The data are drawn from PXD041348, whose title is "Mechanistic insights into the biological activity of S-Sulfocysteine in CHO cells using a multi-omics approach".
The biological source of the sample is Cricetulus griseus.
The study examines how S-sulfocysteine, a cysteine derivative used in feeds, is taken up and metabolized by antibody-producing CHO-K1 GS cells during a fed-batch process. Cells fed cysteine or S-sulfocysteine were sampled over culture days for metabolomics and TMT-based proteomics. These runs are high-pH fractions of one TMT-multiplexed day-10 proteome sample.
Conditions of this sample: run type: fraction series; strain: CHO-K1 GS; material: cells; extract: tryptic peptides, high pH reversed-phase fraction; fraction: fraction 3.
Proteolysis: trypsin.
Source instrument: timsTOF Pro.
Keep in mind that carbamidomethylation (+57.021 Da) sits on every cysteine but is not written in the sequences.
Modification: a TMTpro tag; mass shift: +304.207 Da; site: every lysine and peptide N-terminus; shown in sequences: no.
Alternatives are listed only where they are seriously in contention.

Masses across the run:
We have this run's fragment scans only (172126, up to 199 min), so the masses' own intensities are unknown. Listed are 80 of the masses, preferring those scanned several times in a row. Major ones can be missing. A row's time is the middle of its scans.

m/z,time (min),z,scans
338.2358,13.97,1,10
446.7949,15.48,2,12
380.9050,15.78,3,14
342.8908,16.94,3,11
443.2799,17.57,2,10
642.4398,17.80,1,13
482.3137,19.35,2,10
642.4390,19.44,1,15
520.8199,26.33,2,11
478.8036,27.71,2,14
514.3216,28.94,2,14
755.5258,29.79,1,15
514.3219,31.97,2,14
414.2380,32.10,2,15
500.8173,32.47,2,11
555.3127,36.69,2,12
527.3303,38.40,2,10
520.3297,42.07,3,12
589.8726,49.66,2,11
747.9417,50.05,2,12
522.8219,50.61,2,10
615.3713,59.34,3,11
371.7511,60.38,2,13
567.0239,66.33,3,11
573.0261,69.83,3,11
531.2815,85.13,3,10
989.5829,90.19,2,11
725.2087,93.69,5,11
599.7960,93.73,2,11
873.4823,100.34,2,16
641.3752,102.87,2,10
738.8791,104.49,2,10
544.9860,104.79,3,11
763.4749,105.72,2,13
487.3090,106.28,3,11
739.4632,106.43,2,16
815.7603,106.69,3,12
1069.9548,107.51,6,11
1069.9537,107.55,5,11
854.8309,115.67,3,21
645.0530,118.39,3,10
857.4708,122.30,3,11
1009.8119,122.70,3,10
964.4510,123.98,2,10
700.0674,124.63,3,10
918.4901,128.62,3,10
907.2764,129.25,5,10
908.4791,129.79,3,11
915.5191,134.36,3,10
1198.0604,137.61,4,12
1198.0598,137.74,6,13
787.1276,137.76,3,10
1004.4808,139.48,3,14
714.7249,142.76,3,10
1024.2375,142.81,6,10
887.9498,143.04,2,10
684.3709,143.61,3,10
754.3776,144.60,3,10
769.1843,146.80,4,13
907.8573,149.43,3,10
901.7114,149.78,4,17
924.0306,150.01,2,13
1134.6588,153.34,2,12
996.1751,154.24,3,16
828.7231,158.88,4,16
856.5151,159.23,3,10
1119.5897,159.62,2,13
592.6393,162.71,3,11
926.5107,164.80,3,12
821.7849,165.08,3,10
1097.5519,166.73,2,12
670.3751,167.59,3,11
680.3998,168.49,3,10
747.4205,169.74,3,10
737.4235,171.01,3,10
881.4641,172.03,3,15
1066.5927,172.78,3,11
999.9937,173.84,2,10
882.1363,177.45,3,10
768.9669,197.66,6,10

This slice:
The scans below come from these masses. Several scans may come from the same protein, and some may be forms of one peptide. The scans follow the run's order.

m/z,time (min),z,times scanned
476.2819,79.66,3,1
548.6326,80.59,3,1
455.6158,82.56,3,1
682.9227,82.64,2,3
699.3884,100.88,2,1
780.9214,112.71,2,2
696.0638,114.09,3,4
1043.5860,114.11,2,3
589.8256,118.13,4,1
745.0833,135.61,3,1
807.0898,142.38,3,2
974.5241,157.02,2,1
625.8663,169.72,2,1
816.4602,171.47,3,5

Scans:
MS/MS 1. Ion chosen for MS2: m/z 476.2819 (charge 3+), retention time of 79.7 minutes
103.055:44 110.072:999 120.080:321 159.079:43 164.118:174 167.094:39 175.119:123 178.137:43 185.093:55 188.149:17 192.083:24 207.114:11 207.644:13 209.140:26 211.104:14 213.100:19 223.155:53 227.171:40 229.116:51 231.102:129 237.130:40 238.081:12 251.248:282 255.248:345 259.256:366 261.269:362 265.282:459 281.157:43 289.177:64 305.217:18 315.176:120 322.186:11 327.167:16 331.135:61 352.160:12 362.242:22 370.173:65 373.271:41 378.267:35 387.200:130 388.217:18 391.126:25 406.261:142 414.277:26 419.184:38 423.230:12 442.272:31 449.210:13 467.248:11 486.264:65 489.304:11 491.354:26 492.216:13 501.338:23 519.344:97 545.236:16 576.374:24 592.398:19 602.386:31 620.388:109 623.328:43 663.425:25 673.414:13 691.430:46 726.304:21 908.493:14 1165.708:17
Assignments:
y1 +R: 175.119
y3 +PD: 387.200
y4 +V: 486.264
y5 +H: 623.328
y8 +TAL: 908.493
b1 +T: 406.261
b2 +I: 519.344
b3 +T: 620.388
b4 +A: 691.430
y3-17: 370.173
b2-18: 501.338
b3-18: 602.386
b4-18: 673.414
a1: 378.267
a2: 491.354
a3: 592.398
int ALH: 322.186
int HVPD: 449.210
immonium H: 110.072
Candidate: TITALHVPDR (prob. 99%)

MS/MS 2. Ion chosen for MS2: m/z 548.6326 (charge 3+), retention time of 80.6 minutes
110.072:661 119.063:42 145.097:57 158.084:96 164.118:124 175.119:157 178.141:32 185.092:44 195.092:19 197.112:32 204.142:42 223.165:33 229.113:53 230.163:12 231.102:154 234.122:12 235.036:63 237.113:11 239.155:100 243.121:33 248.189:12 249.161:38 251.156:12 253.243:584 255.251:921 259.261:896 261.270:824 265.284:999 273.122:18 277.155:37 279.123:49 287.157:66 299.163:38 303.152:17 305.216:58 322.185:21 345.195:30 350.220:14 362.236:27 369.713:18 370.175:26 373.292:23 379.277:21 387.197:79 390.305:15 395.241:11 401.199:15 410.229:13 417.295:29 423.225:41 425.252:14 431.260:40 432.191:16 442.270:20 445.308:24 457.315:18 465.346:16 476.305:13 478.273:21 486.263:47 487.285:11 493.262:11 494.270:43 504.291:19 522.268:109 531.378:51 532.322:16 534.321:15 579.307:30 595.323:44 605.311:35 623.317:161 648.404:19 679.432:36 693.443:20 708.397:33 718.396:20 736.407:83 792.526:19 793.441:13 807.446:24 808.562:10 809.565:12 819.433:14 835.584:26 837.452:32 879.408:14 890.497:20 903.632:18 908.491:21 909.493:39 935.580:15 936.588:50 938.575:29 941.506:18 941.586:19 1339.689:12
Against scan 1, the neutral mass is about 217.05 Da heavier. The peaks in common include that scan's y1, y3 and y4. Shifted by that mass: scan 1's b1 to 623.317 (b3 here), b2 to 736.407 (b4 here), b3 to 837.452 (b5 here), b4 to 908.491 (b6 here).
Assignments:
y1 +R: 175.119
y3 +PD: 387.197
y4 +V: 486.263
y7 +ALH: 807.446
b1 +G: 362.236
b2 +C: 522.268
b3 +T: 623.317
b4 +I: 736.407
b5 +T: 837.452
b6 +A: 908.491
y2-17: 273.122
y3-17: 370.175
y8-18: 890.497
b3-18: 605.311
b4-18: 718.396
b5-18: 819.433
a2: 494.270
a3: 595.323
immonium H: 110.072
cleaved tag: 305.216
Candidate: GCTITALHVPDR (prob. 90%)

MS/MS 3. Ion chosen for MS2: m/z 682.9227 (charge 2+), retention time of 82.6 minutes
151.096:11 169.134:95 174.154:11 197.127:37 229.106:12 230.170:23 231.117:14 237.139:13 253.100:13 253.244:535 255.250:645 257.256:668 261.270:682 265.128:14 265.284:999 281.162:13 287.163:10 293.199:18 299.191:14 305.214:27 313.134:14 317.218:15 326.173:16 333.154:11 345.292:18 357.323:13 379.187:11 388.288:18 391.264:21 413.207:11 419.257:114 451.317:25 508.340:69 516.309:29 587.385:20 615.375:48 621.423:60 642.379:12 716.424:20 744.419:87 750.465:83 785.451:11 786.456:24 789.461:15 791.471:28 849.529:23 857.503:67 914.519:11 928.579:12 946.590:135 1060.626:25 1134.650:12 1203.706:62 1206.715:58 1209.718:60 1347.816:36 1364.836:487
Assignments:
y1 +K: 451.317
y2 +G: 508.340
y3 +L: 621.423
y4 +E: 750.465
y5 +V: 849.529
y6 +P: 946.590
b1 +N: 419.257
b2 +P: 516.309
b3 +V: 615.375
b4 +E: 744.419
b5 +L: 857.503
b6 +G: 914.519
y6-18: 928.579
a1: 391.264
a3: 587.385
a4: 716.424
parent: 1364.836
cleaved tag: 305.214
Candidate: NPVELGK (prob. 90%)

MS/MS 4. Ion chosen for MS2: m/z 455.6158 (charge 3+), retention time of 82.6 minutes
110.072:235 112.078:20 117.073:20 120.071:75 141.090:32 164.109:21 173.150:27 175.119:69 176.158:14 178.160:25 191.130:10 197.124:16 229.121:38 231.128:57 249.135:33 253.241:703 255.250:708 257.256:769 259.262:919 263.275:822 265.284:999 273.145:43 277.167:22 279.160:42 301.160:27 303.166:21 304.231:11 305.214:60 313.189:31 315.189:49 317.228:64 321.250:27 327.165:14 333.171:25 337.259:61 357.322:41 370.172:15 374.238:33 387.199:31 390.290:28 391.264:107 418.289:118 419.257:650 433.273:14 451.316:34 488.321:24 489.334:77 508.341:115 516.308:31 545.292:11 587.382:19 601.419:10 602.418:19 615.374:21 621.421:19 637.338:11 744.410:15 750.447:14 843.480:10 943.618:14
The same neutral mass as scan 3, at another charge and at about the same time. Recurring here: scan 3's b1, b2, b3, b4, y1, y2 and y3.
Assignments:
y1 +K: 451.316
y2 +G: 508.341
y3 +L: 621.421
b1 +N: 419.257
b2 +P: 516.308
b3 +V: 615.374
b4 +E: 744.410
a1: 391.264
a2: 488.321
a3: 587.382
cleaved tag: 305.214
Candidate: NPVELGK (prob. 90%)

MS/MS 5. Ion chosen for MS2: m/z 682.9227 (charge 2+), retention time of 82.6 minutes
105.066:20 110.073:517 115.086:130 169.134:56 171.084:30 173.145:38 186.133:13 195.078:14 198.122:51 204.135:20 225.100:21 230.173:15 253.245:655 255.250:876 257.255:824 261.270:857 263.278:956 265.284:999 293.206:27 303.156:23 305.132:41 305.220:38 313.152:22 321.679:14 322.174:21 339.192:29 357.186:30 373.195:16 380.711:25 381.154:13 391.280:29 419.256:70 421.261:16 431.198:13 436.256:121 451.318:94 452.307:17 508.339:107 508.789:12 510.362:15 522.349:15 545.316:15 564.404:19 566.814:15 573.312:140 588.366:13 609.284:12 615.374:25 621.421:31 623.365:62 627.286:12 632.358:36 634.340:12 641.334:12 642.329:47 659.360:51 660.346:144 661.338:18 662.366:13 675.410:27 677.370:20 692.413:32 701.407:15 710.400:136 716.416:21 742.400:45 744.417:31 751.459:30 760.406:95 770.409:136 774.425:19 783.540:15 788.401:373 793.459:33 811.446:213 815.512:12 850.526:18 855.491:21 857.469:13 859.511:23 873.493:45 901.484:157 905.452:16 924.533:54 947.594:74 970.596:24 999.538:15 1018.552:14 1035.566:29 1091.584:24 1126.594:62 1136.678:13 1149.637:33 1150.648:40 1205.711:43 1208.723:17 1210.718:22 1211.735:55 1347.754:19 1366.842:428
Same precursor as scan 3 and at about the same time. Shared peaks include that scan's b1, b3, b4, y1, y2 and y3.
Assignments:
y1 +K: 451.318
y2 +G: 508.339
y3 +L: 621.421
b1 +N: 419.256
b3 +PV: 615.374
b4 +E: 744.417
Candidate: NPVELGK (prob. 90%)

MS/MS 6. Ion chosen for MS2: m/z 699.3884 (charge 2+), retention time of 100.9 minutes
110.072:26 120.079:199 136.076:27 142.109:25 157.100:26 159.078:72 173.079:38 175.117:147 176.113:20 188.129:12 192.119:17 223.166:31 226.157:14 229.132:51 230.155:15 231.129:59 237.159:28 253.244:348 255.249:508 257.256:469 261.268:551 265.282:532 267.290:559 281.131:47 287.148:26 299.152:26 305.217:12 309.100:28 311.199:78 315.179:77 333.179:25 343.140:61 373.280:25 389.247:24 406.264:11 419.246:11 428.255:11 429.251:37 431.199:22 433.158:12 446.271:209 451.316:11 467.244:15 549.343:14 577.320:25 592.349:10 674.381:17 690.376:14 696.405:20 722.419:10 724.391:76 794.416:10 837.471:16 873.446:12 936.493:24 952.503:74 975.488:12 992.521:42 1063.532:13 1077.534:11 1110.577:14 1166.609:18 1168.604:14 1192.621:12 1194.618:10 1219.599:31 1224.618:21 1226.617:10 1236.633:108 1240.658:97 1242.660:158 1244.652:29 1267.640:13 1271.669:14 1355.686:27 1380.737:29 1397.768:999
Assignments:
y1 +R: 175.117
y3 +TL: 389.247
y4 +G: 446.271
y6 +LD: 674.381
y9 +GNF: 992.521
b1 +T: 406.264
b3 +GN: 577.320
b4 +F: 724.391
b5 +L: 837.471
b6 +D: 952.503
b8 +GT: 1110.577
y4-18: 428.255
y4-17: 429.251
y9-17: 975.488
parent-18^2: 690.376
parent: 1397.768
immonium F: 120.079
Candidate: TGNFLDGTLR (prob. 90%)

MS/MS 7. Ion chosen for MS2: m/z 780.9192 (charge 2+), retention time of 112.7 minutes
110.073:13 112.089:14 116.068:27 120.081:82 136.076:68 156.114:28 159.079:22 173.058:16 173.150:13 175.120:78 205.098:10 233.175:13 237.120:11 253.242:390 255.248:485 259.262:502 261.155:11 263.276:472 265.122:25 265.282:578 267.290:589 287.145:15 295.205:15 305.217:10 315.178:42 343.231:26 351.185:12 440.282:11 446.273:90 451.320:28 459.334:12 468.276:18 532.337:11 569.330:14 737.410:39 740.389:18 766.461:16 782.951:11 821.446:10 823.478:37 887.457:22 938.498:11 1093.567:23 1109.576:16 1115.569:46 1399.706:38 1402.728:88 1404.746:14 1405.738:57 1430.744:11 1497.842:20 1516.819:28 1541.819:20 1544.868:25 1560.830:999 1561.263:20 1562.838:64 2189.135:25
Compared with scan 6, this peptide measures about 163.06 Da heavier. Shared peaks include scan 6's y1 and y4. Shifted by that mass: scan 6's b1 to 569.330 (b2 here), b3 to 740.389 (b4 here), b4 to 887.457 (b5 here), b6 to 1115.569 (b7 here).
Assignments:
y1 +R: 175.120
y4 +GTL: 446.273
y7 +FLD: 821.446
y10 +TGN: 1093.567
b1 +Y: 468.276
b2 +T: 569.330
b4 +GN: 740.389
b5 +F: 887.457
b7 +LD: 1115.569
a1: 440.282
parent: 1560.830
immonium F: 120.081
immonium Y: 136.076
cleaved tag: 305.217
Candidate: YTGNFLDGTLR (prob. 75%)

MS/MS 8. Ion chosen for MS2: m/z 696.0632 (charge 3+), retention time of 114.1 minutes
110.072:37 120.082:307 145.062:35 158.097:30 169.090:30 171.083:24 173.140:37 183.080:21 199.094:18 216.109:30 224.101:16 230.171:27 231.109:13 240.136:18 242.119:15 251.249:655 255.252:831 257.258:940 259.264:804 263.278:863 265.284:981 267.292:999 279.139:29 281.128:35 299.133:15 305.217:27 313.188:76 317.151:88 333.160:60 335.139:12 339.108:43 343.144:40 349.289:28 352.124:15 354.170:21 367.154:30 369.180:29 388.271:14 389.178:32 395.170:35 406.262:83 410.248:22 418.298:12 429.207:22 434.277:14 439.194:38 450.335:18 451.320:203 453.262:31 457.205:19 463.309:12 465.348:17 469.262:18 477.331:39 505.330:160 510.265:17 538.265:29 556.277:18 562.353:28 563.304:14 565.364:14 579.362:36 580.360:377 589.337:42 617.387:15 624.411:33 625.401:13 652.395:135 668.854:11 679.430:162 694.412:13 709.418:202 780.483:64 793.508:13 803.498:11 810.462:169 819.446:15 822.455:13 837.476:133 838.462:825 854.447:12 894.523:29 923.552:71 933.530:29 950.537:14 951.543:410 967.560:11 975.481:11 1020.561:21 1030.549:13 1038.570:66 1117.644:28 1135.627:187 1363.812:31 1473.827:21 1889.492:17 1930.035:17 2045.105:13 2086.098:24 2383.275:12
Assignments:
y1 +K: 451.320
y2 +E: 580.360
y3 +V: 679.430
y4 +T: 780.483
y6 +GG: 894.523
y8 +SG: 1038.570
b1 +T: 406.262
b2 +V: 505.330
b3 +F: 652.395
b4 +G: 709.418
b5 +E: 838.462
b6 +L: 951.543
b8 +PS: 1135.627
y2-18: 562.353
y5-18^2: 410.248
y8-18: 1020.561
b6-18: 933.530
a2: 477.331
a3: 624.411
a5: 810.462
a6: 923.552
int PSGG: 299.133
int PSGGGT: 457.205
immonium F: 120.082
Candidate: TVFGELPSGGGTVEK (prob. 99%)

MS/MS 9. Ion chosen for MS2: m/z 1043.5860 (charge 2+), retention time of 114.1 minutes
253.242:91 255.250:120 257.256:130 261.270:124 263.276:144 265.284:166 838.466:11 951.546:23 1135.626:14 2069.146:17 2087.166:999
Same neutral mass as scan 8, in a different charge state and at about the same time. Recurring here: scan 8's b5, b6 and b8.
Assignments:
b5: 838.466
b6 +L: 951.546
b8 +PS: 1135.626
Candidate: TVFGELPSGGGTVEK (prob. 60%)

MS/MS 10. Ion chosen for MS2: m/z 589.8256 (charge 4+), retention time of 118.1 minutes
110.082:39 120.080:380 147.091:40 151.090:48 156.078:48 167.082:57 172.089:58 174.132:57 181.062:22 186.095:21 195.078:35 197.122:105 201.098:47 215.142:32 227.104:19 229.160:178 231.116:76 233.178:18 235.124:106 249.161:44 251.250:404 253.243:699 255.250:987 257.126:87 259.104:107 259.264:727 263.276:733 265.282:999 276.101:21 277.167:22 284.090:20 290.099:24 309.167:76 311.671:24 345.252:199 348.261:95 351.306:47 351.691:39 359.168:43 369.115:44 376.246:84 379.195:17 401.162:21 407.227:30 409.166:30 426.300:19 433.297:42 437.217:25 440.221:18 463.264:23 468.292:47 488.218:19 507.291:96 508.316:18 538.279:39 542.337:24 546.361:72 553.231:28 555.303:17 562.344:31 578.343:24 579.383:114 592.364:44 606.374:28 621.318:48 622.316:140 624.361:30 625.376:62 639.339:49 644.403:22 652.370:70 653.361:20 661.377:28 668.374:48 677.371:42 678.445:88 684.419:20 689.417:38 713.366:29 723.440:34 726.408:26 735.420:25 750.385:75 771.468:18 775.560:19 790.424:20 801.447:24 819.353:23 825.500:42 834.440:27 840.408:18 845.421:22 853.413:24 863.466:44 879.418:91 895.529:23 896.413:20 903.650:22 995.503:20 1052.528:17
Assignments:
y2 +QK: 579.383
y3 +V: 678.445
y4 +F: 825.500
b1 +A: 376.246
b2 +M: 507.291
b3 +D: 622.316
b4 +Q: 750.385
b5 +E: 879.418
y2-17: 562.344
a1: 348.261
immonium F: 120.080
Candidate: AMDQEITVNPQFVQK (prob. 90%)

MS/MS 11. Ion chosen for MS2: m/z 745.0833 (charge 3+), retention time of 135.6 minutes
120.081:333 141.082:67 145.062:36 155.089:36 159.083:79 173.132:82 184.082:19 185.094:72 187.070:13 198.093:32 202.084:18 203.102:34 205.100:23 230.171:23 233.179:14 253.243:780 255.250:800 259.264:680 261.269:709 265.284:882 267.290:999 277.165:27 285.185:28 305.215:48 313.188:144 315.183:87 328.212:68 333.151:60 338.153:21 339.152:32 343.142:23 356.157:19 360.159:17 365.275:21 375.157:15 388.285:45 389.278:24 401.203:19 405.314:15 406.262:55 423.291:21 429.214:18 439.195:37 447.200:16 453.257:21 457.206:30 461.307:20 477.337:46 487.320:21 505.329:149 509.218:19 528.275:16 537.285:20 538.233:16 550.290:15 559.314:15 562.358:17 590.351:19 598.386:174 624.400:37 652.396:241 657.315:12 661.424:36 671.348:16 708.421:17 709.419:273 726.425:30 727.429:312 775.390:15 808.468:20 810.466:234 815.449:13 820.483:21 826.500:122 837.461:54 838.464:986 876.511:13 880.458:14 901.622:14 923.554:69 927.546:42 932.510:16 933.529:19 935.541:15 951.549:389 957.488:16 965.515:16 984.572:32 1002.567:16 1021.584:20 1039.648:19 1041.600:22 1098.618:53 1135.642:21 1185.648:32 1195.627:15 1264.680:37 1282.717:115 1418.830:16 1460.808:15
Compared with scan 8, the neutral mass is about 147.06 Da heavier. Recurring here: that scan's b1, b2, b3, b4, b5, b6 and b8. Moved by the same mass: that scan's y1 to 598.386 (y2 here), y2 to 727.429 (y3 here), y3 to 826.500 (y4 here), y4 to 927.546 (y5 here), y6 to 1041.600 (y7 here).
Assignments:
y2 +KF: 598.386
y3 +E: 727.429
y4 +V: 826.500
y5 +T: 927.546
y6 +G: 984.572
y7 +G: 1041.600
y8 +G: 1098.618
y9 +S: 1185.648
y10 +P: 1282.717
b1 +T: 406.262
b2 +V: 505.329
b3 +F: 652.396
b4 +G: 709.419
b5 +E: 838.464
b6 +L: 951.549
b8 +PS: 1135.642
y10-18: 1264.680
b2-18: 487.320
b6-18: 933.529
a2: 477.337
a3: 624.400
a5: 810.466
a6: 923.554
int SGG: 202.084
int PSGGG: 356.157
int PSGGGT: 457.206
int VEK: 661.424
immonium F: 120.081
cleaved tag: 305.215
Candidate: TVFGELPSGGGTVEKF (prob. 99%)

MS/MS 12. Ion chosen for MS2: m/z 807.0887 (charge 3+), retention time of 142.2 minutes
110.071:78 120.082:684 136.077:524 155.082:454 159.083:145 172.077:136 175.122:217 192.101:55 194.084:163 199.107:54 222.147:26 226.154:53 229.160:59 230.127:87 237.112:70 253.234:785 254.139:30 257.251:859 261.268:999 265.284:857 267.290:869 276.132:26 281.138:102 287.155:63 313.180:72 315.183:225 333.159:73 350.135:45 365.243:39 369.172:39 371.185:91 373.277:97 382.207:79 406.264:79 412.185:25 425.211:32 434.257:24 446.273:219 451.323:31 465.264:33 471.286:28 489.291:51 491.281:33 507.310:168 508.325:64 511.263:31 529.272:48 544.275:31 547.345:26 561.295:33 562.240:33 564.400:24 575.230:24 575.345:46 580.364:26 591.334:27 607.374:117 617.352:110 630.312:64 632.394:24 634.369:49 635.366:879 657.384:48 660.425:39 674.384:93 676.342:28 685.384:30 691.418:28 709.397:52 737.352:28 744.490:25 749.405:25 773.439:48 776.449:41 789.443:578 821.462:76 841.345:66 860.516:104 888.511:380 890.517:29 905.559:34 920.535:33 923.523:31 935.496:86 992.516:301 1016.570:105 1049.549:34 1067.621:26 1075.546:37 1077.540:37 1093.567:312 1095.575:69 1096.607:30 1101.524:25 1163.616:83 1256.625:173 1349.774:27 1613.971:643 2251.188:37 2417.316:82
Compared with scan 6, this peptide measures about 1021.48 Da heavier. The peaks in common include that scan's b1, y1, y4, y6 and y9.
Assignments:
y1 +R: 175.122
y4 +GTL: 446.273
y5 +D: 561.295
y6 +L: 674.384
y7 +F: 821.462
y8 +N: 935.496
y9 +G: 992.516
y10 +T: 1093.567
y11 +Y: 1256.625
b1 +T: 406.264
b2 +T: 507.310
b3 +Q: 635.366
b5 +PG: 789.443
b6 +V: 888.511
b7 +Q: 1016.570
y5-17: 544.275
y10-18: 1075.546
b3-18: 617.352
a3: 607.374
a6: 860.516
int QPGV: 382.207
int FYT: 412.185
immonium F: 120.082
immonium Y: 136.077
Candidate: TTQPGVQFYTGNFLDGTLR (prob. 99%)

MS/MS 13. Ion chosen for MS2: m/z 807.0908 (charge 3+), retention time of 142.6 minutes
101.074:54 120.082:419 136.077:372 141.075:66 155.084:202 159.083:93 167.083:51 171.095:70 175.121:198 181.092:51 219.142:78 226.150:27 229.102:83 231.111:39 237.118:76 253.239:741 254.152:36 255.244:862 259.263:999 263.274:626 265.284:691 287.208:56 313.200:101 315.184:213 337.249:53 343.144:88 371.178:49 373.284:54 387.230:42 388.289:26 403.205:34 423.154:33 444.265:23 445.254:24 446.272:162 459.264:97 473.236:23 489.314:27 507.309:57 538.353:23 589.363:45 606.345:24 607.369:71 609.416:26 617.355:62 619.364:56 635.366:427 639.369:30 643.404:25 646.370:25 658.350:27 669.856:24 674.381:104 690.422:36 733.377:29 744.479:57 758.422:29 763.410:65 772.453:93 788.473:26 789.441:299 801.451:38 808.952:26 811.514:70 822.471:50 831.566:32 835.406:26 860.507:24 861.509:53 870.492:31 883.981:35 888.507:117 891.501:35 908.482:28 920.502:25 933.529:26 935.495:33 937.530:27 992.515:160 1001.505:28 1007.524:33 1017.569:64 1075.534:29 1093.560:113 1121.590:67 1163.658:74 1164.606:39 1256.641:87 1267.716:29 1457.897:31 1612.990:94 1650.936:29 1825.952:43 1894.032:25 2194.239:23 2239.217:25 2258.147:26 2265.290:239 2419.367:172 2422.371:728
Same precursor as scan 12 and at about the same time. Recurring here: that scan's b6, y1, y4, y6, y8, y9, y10 and y11.
Assignments:
y1 +R: 175.121
y4 +GTL: 446.272
y6 +LD: 674.381
y8 +NF: 935.495
y9 +G: 992.515
y10 +T: 1093.560
y11 +Y: 1256.641
b2 +TT: 507.309
b3 +Q: 635.366
b5 +PG: 789.441
b6 +V: 888.507
b3-18: 617.355
b6-18: 870.492
a3: 607.369
int PGV: 254.152
immonium F: 120.082
immonium Y: 136.077
Candidate: TTQPGVQFYTGNFLDGTLR (prob. 99%)

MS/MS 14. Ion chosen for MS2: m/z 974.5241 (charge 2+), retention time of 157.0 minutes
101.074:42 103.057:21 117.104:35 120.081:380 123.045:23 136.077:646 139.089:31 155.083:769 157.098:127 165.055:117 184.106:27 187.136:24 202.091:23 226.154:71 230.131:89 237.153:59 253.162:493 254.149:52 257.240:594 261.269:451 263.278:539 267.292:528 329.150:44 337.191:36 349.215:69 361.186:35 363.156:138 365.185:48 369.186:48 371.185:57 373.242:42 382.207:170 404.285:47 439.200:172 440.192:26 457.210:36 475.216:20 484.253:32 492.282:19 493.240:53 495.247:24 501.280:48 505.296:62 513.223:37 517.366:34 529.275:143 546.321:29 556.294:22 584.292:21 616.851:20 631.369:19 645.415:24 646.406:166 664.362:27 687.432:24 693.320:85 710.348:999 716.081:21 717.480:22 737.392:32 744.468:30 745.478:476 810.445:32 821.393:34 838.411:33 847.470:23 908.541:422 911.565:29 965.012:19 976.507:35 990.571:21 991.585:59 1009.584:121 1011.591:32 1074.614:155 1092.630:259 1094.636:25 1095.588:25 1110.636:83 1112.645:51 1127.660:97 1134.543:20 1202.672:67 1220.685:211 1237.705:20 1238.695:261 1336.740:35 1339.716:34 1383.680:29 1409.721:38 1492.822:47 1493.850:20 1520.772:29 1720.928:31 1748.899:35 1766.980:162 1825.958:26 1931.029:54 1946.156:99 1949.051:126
Assignments:
y2 +FY: 329.150
y3 +Q: 457.210
y6 +PGV: 710.348
y7 +Q: 838.411
b1 +V: 404.285
b2 +L: 517.366
b3 +E: 646.406
b4 +V: 745.478
b5 +Y: 908.541
b6 +T: 1009.584
b7 +T: 1110.636
b8 +Q: 1238.695
b13: 1766.980
y3-18: 439.200
y6-17: 693.320
y7-17: 821.393
b6-18: 991.585
b7-18: 1092.630
b8-18: 1220.685
a4: 717.480
int PGV: 254.149
int QPGV: 382.207
int PGVQF: 529.275
immonium F: 120.081
immonium Y: 136.077
Candidate: VLEVYTTQPGVQFY (prob. 99%)

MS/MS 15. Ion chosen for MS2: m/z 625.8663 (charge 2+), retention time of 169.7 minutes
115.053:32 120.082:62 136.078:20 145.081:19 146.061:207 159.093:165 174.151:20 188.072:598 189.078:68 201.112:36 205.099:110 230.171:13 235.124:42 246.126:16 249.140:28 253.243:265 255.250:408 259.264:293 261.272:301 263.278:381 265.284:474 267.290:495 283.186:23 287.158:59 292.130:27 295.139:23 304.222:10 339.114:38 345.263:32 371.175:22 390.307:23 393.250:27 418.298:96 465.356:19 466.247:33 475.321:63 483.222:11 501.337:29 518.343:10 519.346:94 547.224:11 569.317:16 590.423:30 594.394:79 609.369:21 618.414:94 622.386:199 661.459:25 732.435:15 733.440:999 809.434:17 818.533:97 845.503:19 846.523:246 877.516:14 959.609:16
Assignments:
y1 +W: 205.099
y2 +S: 292.130
b1 +L: 418.298
b2 +T: 519.346
b3 +V: 618.414
b4 +D: 733.440
b5 +I: 846.523
b6 +I: 959.609
b2-18: 501.337
a1: 390.307
a3: 590.423
a5: 818.533
immonium W: 159.093
Candidate: LTVDIISW (prob. 99%)

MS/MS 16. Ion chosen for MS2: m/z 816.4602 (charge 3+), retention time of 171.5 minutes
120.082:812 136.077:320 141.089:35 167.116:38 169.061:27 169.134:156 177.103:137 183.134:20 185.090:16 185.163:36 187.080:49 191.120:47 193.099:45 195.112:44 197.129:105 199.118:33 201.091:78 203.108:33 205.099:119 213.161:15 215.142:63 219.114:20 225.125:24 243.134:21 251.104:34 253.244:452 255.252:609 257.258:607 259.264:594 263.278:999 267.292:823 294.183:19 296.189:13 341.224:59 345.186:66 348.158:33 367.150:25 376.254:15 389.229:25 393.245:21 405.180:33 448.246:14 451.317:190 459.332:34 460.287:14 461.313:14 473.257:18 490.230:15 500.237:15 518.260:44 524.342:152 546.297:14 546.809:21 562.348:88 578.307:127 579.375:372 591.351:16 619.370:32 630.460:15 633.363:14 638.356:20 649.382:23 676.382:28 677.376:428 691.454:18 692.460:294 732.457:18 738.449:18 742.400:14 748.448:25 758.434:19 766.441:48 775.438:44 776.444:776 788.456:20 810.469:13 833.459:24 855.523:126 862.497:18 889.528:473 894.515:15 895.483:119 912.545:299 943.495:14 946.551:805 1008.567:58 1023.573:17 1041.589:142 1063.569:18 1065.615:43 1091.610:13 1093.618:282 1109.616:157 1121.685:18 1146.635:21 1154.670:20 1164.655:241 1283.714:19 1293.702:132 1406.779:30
Assignments:
y1 +K: 451.317
y2 +Q: 579.375
y3 +L: 692.460
y4 +Y: 855.523
y5 +G: 912.545
y6 +E: 1041.589
y7 +L: 1154.670
y8 +E: 1283.714
b1 +A: 376.254
b3 +SD: 578.307
b4 +V: 677.376
b5 +V: 776.444
b6 +L: 889.528
b7 +G: 946.551
b8 +F: 1093.618
b9 +A: 1164.655
b10 +E: 1293.702
b11 +L: 1406.779
y2-17: 562.348
y6-18: 1023.573
y10-18^2: 742.400
b5-18: 758.434
b9-18: 1146.635
a4: 649.382
a5: 748.448
int VL-28: 185.163
int VL: 213.161
int FA: 219.114
int EL: 243.134
immonium F: 120.082
immonium Y: 136.077
Candidate: ASDVVLGFAELEGYLQK (prob. 99%)

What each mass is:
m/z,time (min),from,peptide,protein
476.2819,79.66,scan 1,TITALHVPDR,Galm
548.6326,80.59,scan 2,GCTITALHVPDR,Galm
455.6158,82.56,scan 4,NPVELGK,Galm
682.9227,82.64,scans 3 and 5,NPVELGK,Galm
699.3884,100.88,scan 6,TGNFLDGTLR,Galm
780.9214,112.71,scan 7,YTGNFLDGTLR (uncertain),"Galm, if the peptide is right"
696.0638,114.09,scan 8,TVFGELPSGGGTVEK,Galm
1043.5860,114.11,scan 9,TVFGELPSGGGTVEK (uncertain),"Galm, if the peptide is right"
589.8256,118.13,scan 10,AMDQEITVNPQFVQK,Cops3
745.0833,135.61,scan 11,TVFGELPSGGGTVEKF,Galm
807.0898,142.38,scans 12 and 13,TTQPGVQFYTGNFLDGTLR,Galm
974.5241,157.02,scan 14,VLEVYTTQPGVQFY,Galm
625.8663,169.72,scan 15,LTVDIISW,Galm
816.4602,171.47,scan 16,ASDVVLGFAELEGYLQK,Galm

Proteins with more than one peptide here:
- Scans 1, 2, 3, 4, 5, 6, 8, 11, 12, 13, 14, 15 and 16: 10 peptides of Aldose 1-epimerase (Galm, G3HSZ6). These scans cover residues 7-22, 29-48, 52-68, 226-232 and 268-291 of its 342 residues. Scans 7 and 9 may belong here too.